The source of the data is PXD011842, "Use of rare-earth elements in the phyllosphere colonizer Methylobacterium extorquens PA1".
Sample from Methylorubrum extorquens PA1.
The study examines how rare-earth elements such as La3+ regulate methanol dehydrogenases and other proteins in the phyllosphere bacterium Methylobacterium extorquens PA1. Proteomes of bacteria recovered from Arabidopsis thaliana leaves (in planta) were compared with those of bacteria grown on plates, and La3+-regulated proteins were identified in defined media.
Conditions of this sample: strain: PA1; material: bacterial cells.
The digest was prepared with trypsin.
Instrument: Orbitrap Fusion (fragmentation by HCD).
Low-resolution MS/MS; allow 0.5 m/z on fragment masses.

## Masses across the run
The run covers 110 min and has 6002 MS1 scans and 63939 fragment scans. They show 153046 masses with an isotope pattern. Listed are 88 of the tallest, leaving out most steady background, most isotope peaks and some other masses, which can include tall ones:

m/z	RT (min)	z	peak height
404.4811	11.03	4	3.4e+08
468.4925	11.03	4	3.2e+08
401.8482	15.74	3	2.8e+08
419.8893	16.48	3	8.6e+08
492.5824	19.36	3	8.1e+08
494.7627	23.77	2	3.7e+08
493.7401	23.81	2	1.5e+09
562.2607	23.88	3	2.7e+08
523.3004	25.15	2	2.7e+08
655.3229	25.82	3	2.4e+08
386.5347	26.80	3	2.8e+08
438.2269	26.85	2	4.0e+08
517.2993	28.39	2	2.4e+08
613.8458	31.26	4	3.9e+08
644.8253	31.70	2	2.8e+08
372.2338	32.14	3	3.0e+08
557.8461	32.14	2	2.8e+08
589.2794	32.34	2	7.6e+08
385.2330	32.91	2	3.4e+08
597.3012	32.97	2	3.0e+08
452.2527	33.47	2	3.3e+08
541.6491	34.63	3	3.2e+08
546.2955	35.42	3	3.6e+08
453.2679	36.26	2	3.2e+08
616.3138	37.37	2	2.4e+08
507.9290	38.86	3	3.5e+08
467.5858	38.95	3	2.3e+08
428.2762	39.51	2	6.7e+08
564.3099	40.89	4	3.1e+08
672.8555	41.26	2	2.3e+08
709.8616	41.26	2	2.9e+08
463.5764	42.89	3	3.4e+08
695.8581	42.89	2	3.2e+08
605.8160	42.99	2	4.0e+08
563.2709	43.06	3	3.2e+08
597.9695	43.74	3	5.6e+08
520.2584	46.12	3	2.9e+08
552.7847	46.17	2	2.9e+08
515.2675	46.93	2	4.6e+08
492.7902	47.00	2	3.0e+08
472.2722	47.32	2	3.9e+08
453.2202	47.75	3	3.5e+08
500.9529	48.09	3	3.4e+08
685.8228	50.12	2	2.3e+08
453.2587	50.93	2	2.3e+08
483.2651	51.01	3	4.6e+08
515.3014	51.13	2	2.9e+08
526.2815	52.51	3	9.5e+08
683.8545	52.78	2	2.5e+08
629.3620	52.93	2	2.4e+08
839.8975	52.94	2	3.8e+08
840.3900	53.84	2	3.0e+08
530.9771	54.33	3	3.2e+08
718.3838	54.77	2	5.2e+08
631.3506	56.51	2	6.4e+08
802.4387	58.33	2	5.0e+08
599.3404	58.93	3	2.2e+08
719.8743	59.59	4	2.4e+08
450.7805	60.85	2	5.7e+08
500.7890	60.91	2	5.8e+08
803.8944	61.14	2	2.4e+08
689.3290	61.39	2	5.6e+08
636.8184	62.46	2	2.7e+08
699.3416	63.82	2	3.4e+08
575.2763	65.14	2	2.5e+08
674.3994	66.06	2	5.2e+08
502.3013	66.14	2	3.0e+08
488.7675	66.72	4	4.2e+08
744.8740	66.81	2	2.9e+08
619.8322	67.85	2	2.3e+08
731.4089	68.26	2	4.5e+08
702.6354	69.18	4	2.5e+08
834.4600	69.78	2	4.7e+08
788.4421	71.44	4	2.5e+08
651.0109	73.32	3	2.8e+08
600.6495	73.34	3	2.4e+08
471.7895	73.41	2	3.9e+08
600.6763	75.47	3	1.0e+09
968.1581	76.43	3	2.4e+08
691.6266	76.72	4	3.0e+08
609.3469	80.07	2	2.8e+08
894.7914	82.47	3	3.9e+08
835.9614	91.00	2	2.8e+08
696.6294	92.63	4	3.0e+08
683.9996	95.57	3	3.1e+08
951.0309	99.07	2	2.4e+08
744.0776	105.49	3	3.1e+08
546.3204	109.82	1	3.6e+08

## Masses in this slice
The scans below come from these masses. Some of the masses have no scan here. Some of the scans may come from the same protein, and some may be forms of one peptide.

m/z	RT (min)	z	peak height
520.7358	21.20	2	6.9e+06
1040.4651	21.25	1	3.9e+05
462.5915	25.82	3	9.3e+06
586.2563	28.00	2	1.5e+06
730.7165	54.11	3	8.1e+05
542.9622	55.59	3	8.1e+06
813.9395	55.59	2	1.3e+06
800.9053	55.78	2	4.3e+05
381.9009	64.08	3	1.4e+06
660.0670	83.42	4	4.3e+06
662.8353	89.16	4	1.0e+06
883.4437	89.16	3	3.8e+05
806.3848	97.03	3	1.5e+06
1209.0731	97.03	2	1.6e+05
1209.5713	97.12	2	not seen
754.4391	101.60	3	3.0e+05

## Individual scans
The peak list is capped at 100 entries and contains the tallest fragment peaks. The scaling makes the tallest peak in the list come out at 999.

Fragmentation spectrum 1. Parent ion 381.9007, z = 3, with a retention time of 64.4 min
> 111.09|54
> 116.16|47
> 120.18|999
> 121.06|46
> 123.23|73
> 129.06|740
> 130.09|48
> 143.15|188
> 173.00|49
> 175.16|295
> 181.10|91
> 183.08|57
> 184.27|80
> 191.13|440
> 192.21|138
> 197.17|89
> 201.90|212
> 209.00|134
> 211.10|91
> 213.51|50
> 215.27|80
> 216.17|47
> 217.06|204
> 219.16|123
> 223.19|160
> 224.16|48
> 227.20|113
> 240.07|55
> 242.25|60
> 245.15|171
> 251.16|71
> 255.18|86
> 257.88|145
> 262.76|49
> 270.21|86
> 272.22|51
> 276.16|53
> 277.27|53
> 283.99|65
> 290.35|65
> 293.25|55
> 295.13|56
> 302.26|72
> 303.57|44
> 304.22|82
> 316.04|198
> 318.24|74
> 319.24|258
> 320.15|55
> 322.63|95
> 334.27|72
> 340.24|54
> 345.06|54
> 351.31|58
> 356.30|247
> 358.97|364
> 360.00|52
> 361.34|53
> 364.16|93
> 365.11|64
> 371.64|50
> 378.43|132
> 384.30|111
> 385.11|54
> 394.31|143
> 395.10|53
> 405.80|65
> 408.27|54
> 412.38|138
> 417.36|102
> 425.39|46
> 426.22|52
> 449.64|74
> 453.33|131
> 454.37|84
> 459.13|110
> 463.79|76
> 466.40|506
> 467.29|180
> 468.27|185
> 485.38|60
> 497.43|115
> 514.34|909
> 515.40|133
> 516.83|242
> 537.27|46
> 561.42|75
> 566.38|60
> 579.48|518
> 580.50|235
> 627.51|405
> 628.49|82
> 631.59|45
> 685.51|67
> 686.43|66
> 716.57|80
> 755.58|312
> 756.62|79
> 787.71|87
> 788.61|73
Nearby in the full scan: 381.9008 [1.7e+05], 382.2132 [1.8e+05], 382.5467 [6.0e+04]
Identified fragments: y1 (175.16); y2 (304.22); y3 (417.36); y4 (514.34); y4++ (257.88); y5 (627.51); y6 (755.58); y6++ (378.43); b2 (219.16); b3 (276.16); b6++ (316.04); b7++ (364.16); a2 (191.13); immonium F (120.18); y4 isotope (515.40); y5 isotope (628.49); y6 isotope (756.62)
Assignment: AFGIKLPLER
Certainty: near certain
Protein: Acyl carrier protein (acpXL, A0A1S1P5J8, Methylorubrum extorquens)

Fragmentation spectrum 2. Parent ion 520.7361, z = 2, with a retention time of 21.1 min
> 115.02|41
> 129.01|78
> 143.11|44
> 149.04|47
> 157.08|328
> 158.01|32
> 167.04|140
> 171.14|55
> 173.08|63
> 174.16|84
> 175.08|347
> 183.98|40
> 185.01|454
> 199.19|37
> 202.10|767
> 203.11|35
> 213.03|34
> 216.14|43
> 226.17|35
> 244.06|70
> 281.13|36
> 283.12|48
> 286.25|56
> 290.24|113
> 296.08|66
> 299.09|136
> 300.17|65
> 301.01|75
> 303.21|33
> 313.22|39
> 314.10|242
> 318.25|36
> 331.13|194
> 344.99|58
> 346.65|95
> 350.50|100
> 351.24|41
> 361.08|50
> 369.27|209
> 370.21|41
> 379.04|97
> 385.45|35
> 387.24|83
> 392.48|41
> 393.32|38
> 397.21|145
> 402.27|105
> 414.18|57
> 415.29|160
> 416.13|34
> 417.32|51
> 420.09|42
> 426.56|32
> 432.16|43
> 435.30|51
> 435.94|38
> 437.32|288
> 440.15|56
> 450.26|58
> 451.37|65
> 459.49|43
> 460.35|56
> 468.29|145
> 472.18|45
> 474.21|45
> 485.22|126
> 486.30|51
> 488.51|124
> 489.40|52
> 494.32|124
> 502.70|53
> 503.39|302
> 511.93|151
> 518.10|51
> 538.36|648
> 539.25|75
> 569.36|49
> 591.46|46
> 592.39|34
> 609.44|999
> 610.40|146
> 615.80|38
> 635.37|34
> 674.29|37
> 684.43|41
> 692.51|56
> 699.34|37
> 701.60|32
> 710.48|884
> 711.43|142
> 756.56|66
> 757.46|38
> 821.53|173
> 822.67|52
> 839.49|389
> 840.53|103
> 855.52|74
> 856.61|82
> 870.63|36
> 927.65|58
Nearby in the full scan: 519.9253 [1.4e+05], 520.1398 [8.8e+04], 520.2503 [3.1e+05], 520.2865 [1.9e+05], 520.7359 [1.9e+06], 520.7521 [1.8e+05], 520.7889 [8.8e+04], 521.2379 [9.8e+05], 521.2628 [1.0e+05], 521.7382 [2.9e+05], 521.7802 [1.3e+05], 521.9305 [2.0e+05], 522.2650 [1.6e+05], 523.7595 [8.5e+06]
Identified fragments: y1 (175.08); y2 (290.24); y3 (437.32); y4 (538.36); y5 (609.44); y6 (710.48); y7 (839.49); b2 (202.10); b3 (331.13); b4 (432.16); b5 (503.39); y1-H2O (157.08); y5-H2O (591.46); y6-H2O (692.51); y7-H2O (821.53); b2-NH3 (185.01); b3-H2O (313.22); b3-NH3 (314.10); b4-H2O (414.18); b4-NH3 (415.29); b5-H2O (485.22); a2 (174.16); a3 (303.21); precursor-H2O++ (511.93); b4-NH3 isotope (416.13); y4 isotope (539.25); y5 isotope (610.40); y6 isotope (711.43); y7-H2O isotope (822.67); y7 isotope (840.53)
Assignment: SNETATFDR
Certainty: near certain
Protein: Acyl carrier protein (acpXL, A0A1S1P5J8, Methylorubrum extorquens)

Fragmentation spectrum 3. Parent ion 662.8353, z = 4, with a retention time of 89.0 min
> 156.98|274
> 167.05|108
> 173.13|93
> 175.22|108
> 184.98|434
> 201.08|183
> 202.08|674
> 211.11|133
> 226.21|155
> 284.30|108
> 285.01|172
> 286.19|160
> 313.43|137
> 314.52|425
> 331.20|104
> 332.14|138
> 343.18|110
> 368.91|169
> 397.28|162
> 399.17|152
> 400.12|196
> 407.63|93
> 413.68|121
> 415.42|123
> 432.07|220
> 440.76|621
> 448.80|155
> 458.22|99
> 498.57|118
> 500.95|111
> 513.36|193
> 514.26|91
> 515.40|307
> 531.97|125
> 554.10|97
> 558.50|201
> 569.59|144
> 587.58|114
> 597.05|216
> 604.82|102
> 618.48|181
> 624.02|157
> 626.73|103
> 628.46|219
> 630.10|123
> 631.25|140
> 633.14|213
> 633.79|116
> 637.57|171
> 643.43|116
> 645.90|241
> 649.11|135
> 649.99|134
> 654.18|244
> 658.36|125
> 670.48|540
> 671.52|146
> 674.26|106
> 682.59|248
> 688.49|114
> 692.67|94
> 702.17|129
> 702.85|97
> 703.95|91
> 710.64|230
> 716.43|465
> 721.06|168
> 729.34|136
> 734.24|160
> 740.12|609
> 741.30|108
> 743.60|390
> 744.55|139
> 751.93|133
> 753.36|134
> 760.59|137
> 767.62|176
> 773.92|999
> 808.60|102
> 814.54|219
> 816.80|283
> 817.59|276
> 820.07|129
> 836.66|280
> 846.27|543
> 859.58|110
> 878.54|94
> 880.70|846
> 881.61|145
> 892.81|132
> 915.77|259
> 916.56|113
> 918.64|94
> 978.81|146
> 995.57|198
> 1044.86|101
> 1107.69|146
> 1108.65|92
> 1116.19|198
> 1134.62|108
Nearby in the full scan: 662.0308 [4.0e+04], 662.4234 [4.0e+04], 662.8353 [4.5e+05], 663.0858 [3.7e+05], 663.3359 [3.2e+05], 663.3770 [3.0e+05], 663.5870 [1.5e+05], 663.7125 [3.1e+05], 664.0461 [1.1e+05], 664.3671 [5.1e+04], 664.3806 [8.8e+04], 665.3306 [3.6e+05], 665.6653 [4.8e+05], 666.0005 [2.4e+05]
Identified fragments: y4 (515.40); y5 (628.46); y6 (743.60); y7 (814.54); y8 (915.77); y19+++ (716.43); y20+++ (740.12); b2 (202.08); b3 (331.20); b11++ (597.05); b14++ (767.62); b21++ (1116.19); y6 isotope (744.55)
Assignment: SNETATFDRVADIIAETADIPRDK
Certainty: near certain
Protein: Acyl carrier protein (acpXL, A0A1S1P5J8, Methylorubrum extorquens)

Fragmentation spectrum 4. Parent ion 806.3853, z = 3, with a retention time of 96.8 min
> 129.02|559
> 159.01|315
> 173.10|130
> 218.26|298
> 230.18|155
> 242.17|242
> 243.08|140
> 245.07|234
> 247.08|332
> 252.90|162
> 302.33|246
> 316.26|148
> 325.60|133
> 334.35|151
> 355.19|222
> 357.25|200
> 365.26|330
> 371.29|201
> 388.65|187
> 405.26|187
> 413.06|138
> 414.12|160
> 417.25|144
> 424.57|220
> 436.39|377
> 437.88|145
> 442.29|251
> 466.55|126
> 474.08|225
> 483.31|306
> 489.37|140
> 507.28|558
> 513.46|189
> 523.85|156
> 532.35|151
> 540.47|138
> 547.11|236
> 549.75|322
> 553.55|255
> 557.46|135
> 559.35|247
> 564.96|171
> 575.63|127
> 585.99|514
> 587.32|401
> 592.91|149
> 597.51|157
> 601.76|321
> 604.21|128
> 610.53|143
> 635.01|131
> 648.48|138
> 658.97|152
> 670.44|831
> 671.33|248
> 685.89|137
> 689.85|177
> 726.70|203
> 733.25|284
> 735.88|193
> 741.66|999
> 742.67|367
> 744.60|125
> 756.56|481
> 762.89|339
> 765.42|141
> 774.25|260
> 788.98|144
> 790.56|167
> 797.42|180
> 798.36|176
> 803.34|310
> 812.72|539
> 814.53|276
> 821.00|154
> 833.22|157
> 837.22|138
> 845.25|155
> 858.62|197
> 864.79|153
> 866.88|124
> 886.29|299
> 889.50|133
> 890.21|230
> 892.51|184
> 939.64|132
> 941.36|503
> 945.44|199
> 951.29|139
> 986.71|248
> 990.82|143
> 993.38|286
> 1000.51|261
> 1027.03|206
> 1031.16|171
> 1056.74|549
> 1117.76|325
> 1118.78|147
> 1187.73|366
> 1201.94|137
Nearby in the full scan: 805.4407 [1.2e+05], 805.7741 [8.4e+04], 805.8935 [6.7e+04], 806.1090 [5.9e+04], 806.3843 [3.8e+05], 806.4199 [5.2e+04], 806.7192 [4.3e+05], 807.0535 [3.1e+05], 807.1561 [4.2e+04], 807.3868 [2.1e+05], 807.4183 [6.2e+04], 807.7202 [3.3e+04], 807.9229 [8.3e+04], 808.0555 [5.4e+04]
Identified fragments: y2 (218.26); y3 (365.26); y4 (436.39); y5 (507.28); y6 (670.44); y7 (741.66); y8 (812.72); y9 (941.36); y10 (1056.74); y11 (1187.73); b2 (242.17); b8 (814.53); b11 (1117.76); b11++ (559.35); b15++ (803.34); b20++ (1027.03); y5-H2O (489.37); y6 isotope (671.33); y7 isotope (742.67); b11 isotope (1118.78)
Assignment: LKLDDASAMDGLMDEAAYAAFAK
Certainty: near certain
Protein: Glycine cleavage system H protein (gcvH, A9W103, Methylorubrum extorquens)

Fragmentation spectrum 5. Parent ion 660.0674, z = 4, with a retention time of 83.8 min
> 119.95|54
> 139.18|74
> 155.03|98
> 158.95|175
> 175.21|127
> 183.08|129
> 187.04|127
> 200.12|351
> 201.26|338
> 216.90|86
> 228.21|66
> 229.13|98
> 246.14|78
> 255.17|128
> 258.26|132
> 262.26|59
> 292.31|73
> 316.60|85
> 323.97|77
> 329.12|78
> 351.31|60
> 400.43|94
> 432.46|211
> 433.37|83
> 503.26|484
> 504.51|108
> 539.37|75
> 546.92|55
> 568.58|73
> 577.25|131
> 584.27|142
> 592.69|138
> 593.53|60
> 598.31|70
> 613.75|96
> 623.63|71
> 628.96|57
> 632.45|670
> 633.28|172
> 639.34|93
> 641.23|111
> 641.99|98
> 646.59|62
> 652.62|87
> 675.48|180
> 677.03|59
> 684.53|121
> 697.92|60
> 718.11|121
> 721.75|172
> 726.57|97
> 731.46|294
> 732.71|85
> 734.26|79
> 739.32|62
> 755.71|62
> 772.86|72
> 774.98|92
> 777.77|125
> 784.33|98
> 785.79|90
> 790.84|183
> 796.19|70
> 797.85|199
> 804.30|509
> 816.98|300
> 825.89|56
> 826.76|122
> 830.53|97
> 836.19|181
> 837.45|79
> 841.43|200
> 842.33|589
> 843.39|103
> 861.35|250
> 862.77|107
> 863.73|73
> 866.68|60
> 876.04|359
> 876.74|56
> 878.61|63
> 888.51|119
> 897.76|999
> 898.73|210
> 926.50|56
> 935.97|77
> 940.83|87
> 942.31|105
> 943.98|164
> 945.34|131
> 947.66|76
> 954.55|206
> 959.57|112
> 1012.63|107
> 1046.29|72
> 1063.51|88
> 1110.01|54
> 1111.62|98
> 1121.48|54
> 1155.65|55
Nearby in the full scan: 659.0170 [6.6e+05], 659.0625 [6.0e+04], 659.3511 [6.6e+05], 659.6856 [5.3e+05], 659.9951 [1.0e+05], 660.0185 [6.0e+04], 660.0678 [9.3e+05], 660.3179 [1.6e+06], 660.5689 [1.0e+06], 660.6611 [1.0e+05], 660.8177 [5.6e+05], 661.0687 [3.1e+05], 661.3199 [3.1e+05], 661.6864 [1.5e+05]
Identified fragments: no ion series assigned
Assignment: not identified

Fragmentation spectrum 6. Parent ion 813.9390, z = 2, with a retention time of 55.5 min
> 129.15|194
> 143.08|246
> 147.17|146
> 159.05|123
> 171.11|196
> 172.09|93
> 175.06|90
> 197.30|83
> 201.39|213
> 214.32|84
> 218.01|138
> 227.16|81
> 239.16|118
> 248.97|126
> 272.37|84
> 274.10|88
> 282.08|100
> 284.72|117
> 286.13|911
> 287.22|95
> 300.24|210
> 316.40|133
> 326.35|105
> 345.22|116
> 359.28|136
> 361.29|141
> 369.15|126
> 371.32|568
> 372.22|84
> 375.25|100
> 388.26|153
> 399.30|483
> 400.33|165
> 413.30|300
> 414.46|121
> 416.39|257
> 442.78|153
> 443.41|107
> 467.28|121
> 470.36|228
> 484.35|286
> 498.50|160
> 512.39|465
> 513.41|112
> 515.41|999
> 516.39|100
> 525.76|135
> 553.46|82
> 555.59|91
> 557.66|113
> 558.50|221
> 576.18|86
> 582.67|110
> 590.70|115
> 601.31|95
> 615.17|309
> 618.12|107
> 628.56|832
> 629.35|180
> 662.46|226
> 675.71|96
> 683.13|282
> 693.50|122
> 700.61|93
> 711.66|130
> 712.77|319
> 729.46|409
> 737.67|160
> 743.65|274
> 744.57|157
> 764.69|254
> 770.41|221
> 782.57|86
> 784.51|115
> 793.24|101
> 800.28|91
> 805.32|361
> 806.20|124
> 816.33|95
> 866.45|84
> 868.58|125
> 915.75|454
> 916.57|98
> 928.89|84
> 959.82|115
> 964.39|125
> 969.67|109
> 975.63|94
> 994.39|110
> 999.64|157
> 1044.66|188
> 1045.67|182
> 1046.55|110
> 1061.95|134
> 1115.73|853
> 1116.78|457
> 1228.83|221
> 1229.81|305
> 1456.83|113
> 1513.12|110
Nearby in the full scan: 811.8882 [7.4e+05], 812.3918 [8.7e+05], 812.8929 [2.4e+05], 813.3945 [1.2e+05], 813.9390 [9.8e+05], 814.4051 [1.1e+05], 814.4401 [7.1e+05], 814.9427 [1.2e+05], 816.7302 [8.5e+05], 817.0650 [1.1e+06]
Relative to scan 3, this peptide measures about 1021.45 Da lighter. Recurring here: scan 3's y4, y5, y6 and y8.
Identified fragments: y1 (147.17); y4 (515.41); y5 (628.56); y6 (743.65); y8 (915.75); y9 (1044.66); y10 (1115.73); y10++ (558.50); y11 (1228.83); y11++ (615.17); y13 (1456.83); y14++ (764.69); b2 (171.11); b3 (286.13); b4 (399.30); b5 (512.39); b7 (712.77); b10 (999.64); y4-NH3 (498.50); a4 (371.32); a6 (555.59); precursor-H2O++ (805.32); b4 isotope (400.33); b5 isotope (513.41); y4 isotope (516.39); y6 isotope (744.57); y8 isotope (916.57); y10 isotope (1116.78)
Assignment: VADIIAETADIPRDK
Certainty: near certain
Protein: Acyl carrier protein (acpXL, A0A1S1P5J8, Methylorubrum extorquens)

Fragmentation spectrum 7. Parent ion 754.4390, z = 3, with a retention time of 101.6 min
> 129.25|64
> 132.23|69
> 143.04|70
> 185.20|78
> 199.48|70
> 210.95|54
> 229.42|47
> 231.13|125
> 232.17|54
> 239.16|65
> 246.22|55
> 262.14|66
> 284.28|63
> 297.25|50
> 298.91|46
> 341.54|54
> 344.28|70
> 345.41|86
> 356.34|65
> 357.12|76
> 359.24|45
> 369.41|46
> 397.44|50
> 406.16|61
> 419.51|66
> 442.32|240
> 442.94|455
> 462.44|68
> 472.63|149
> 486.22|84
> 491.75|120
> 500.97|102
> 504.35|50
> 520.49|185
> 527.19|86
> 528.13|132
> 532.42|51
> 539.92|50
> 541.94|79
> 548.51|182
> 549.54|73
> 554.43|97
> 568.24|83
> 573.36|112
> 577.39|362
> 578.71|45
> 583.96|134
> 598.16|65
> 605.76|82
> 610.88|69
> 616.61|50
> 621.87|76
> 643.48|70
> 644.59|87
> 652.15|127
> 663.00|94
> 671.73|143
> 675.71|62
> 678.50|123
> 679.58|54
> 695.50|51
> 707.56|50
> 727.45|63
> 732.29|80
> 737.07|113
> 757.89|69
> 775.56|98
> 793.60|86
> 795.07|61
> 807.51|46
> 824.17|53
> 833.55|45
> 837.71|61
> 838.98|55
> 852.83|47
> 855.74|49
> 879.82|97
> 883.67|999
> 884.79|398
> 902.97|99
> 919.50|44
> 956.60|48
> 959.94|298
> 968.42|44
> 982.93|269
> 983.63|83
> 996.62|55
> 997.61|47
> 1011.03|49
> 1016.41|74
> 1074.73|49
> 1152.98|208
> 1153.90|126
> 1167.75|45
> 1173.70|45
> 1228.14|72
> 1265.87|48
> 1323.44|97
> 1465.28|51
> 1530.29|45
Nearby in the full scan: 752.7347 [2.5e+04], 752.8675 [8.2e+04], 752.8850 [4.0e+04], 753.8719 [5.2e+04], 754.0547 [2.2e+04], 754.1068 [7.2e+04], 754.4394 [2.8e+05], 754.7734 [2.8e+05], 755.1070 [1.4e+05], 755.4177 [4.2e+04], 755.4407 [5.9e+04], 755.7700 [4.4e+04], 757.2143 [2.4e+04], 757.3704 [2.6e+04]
Identified fragments: y3 (345.41); y6 (671.73); y11++ (583.96); b10 (982.93); b11++ (548.51); b12 (1152.98); b13 (1265.87); b18++ (902.97); b12-H2O++ (568.24); b9++ or y8++ (442.32); y8 or b9 (883.67); b12 isotope (1153.90)
Assignment: IRDAADGLAVLGILPDVNIVAR
Certainty: near certain
Protein: Putative ATPase, putative partition protein (ParA) (TK0001_2319, A0A2N9ANI2, Methylorubrum extorquens)

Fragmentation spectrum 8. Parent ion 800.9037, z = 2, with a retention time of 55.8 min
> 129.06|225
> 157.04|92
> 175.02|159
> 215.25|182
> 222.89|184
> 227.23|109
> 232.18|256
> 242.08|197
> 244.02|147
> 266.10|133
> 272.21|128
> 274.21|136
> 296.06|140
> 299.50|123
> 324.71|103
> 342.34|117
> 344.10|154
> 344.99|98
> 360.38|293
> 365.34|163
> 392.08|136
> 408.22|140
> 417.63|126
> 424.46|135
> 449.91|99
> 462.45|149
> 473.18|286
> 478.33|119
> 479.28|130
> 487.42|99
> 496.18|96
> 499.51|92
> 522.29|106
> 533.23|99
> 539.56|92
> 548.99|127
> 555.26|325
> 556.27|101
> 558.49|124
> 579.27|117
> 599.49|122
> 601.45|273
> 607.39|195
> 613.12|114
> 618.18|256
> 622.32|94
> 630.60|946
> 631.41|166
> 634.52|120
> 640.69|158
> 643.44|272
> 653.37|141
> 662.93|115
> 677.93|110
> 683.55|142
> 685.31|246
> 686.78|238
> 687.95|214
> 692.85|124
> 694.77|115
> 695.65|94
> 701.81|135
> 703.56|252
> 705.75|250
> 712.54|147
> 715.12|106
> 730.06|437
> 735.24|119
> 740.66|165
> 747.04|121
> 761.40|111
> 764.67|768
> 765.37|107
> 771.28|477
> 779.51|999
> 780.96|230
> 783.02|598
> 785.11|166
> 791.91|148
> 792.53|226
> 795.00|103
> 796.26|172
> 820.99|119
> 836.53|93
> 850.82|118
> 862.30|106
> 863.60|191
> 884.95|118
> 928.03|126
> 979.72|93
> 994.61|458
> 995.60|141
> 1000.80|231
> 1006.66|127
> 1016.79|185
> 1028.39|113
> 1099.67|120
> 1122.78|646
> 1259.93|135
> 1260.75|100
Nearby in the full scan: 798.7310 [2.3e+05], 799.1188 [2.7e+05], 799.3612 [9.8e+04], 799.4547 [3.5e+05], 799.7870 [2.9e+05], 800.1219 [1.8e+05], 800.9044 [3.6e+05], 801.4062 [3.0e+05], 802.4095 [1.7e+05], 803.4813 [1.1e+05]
Identified fragments: y2 (232.18); y3 (360.38); y6 (601.45); y7 (764.67); y8 (863.60); y9 (994.61); y10 (1122.78); y11 (1259.93); y11++ (630.60); y13++ (730.06); b3 (342.34); b4 (479.28); b5 (607.39); y2-NH3 (215.25); b4-NH3 (462.45); precursor-H2O++ (791.91); y9 isotope (995.60); y11 isotope (1260.75)
Assignment: (carb)-VAQHQMVYGALQGR
Certainty: likely
Protein: BolA family transcriptional regulator (KEC54_00060, A0A1P8QLZ0, Methylorubrum extorquens), if the peptide is right

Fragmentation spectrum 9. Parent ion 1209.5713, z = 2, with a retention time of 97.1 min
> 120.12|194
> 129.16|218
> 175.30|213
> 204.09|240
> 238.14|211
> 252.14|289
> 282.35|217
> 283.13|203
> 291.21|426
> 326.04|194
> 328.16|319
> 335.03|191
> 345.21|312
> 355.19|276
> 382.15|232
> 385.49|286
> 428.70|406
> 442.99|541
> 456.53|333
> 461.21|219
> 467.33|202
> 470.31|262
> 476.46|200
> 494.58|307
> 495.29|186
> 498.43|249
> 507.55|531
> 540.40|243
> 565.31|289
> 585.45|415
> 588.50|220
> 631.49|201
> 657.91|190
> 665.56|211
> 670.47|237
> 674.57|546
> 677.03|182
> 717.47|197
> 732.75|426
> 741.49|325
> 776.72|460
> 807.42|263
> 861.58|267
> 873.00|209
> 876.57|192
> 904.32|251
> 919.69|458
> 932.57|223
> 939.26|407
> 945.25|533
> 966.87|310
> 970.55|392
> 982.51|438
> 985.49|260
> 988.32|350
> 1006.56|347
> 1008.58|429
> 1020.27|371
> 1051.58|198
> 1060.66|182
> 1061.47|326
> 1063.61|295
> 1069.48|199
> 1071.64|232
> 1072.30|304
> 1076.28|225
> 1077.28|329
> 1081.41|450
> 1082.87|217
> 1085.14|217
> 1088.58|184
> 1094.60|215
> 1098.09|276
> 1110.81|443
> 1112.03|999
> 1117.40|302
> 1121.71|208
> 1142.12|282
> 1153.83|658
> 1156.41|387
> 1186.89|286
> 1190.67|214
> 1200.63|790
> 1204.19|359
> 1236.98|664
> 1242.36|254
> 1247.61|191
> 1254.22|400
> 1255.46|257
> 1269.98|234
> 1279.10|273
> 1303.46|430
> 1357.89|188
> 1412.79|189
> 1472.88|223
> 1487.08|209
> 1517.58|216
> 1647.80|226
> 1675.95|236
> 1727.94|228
Identified fragments: y5 (507.55); y6 (670.47); y7 (741.49); y13 (1357.89); y14 (1472.88); y21++ (1088.58); b3 (355.19); b4 (470.31); b5 (585.45); b10 (1060.66); y1-H2O (129.16); immonium F (120.12)
Assignment: LKLDDASAMDGLMDEAAYAAFAK selected as M+1
Certainty: toss-up
Protein: Glycine cleavage system H protein (gcvH, A9W103, Methylorubrum extorquens), if the peptide is right

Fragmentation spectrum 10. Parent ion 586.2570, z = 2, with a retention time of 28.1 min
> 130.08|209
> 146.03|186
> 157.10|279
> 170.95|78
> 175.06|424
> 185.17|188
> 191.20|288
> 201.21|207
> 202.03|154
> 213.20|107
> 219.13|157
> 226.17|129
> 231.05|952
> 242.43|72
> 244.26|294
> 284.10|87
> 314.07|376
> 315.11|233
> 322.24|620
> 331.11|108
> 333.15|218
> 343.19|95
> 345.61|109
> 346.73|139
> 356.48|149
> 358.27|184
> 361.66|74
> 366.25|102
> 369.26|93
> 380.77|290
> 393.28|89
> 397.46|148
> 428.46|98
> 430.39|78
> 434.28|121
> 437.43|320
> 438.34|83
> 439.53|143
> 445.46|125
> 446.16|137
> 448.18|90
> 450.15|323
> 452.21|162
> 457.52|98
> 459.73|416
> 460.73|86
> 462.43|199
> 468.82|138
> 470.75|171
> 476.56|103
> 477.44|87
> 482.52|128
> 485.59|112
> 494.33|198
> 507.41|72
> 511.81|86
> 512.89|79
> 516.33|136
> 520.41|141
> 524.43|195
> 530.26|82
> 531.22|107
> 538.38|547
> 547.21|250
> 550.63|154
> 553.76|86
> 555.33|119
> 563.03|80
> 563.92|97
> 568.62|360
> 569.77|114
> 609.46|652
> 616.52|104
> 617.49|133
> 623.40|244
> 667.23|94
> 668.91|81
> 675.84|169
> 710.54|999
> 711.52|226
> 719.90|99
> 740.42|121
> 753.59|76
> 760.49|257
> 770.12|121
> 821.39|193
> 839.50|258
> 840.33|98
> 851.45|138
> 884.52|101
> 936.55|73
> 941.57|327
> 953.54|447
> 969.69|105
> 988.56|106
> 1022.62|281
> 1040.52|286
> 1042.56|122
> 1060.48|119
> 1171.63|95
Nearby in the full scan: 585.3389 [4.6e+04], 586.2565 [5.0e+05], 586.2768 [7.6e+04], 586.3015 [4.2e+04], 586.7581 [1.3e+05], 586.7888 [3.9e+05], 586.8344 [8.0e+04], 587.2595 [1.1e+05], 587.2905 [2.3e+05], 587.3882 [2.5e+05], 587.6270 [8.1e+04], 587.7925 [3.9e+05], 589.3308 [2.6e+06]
Against scan 2, this peptide measures about 131.04 Da heavier. Shared peaks include that scan's y1, y3, y4, y5, y6 and y7. Moved by the same mass: that scan's b2 to 333.15 (b3 here), b3 to 462.43 (b4 here).
Identified fragments: y1 (175.06); y3 (437.43); y4 (538.38); y5 (609.46); y6 (710.54); y7 (839.50); y8 (953.54); y9 (1040.52); b2 (219.13); b3 (333.15); b4 (462.43); y8-NH3 (936.55); b2-H2O (201.21); a2 (191.20); a4 (434.28); y3 isotope (438.34); y6 isotope (711.52); y7 isotope (840.33)
Assignment: MSNETATFDR
Certainty: near certain
Protein: Acyl carrier protein (acpXL, A0A1S1P5J8, Methylorubrum extorquens)

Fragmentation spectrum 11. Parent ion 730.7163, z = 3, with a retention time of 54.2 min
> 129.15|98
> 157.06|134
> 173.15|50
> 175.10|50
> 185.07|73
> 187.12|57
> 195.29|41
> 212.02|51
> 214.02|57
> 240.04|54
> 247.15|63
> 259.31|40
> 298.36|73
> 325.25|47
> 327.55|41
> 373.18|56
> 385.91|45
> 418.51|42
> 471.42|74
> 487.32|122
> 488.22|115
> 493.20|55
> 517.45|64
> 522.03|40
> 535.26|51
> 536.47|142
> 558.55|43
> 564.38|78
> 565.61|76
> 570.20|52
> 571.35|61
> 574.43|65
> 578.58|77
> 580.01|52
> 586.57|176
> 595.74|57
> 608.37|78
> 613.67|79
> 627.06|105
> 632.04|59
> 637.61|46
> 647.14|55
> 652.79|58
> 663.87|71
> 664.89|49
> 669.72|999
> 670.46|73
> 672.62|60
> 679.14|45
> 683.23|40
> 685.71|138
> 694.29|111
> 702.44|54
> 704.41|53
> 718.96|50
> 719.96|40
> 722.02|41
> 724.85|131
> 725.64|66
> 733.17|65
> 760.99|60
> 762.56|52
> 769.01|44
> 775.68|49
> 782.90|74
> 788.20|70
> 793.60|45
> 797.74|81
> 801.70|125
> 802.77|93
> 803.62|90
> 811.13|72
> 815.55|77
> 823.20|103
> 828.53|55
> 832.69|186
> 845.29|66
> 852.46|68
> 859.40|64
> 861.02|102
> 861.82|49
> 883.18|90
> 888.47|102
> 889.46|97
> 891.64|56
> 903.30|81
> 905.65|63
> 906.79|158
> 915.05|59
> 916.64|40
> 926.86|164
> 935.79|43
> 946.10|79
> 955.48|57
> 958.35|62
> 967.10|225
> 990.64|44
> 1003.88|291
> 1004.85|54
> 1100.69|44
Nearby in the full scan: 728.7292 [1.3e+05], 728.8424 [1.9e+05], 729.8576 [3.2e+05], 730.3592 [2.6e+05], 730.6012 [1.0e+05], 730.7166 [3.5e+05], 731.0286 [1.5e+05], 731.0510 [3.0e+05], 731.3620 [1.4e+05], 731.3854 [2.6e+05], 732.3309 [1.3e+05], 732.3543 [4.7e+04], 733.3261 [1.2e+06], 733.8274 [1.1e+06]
Identified fragments: y5 (487.32); y6 (586.57); y7 (685.71); y9 (905.65); y16++ (832.69); y17++ (883.18); y18++ (926.86); y20++ (1003.88); y20+++ (669.72)
Assignment: AIPGSTAQAMDNKGYVVAAAVR
Certainty: near certain
Protein: Glycosyltransferase family 2 protein (KEC54_23850, A0AAX3WDD8, Methylorubrum extorquens)

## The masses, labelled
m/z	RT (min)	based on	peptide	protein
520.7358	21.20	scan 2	SNETATFDR	acpXL
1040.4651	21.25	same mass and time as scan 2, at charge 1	SNETATFDR	acpXL
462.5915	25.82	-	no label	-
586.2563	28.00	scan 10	MSNETATFDR	acpXL
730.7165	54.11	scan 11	AIPGSTAQAMDNKGYVVAAAVR	Glycosyltransferase family 2 protein (A0AAX3WDD8)
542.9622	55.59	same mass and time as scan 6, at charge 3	VADIIAETADIPRDK	acpXL
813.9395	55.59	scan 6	VADIIAETADIPRDK	acpXL
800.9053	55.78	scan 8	(carb)-VAQHQMVYGALQGR (uncertain)	BolA family transcriptional regulator (A0A1P8QLZ0), if the peptide is right
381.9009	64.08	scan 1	AFGIKLPLER	acpXL
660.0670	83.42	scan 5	no label	-
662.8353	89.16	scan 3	SNETATFDRVADIIAETADIPRDK	acpXL
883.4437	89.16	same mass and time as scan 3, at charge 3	SNETATFDRVADIIAETADIPRDK	acpXL
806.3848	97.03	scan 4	LKLDDASAMDGLMDEAAYAAFAK	gcvH
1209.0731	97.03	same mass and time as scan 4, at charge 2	LKLDDASAMDGLMDEAAYAAFAK	gcvH
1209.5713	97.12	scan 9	LKLDDASAMDGLMDEAAYAAFAK selected as M+1 (uncertain)	gcvH, if the peptide is right
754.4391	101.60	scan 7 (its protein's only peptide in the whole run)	IRDAADGLAVLGILPDVNIVAR	Putative ATPase, putative partition protein (ParA) (A0A2N9ANI2) (rests on one peptide)

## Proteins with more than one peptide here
- Scans 1, 2, 3, 6 and 10: 5 peptides of Acyl carrier protein (acpXL, A0A1S1P5J8, Methylorubrum extorquens). These scans cover residues 1-25 and 53-62 of its 98 residues.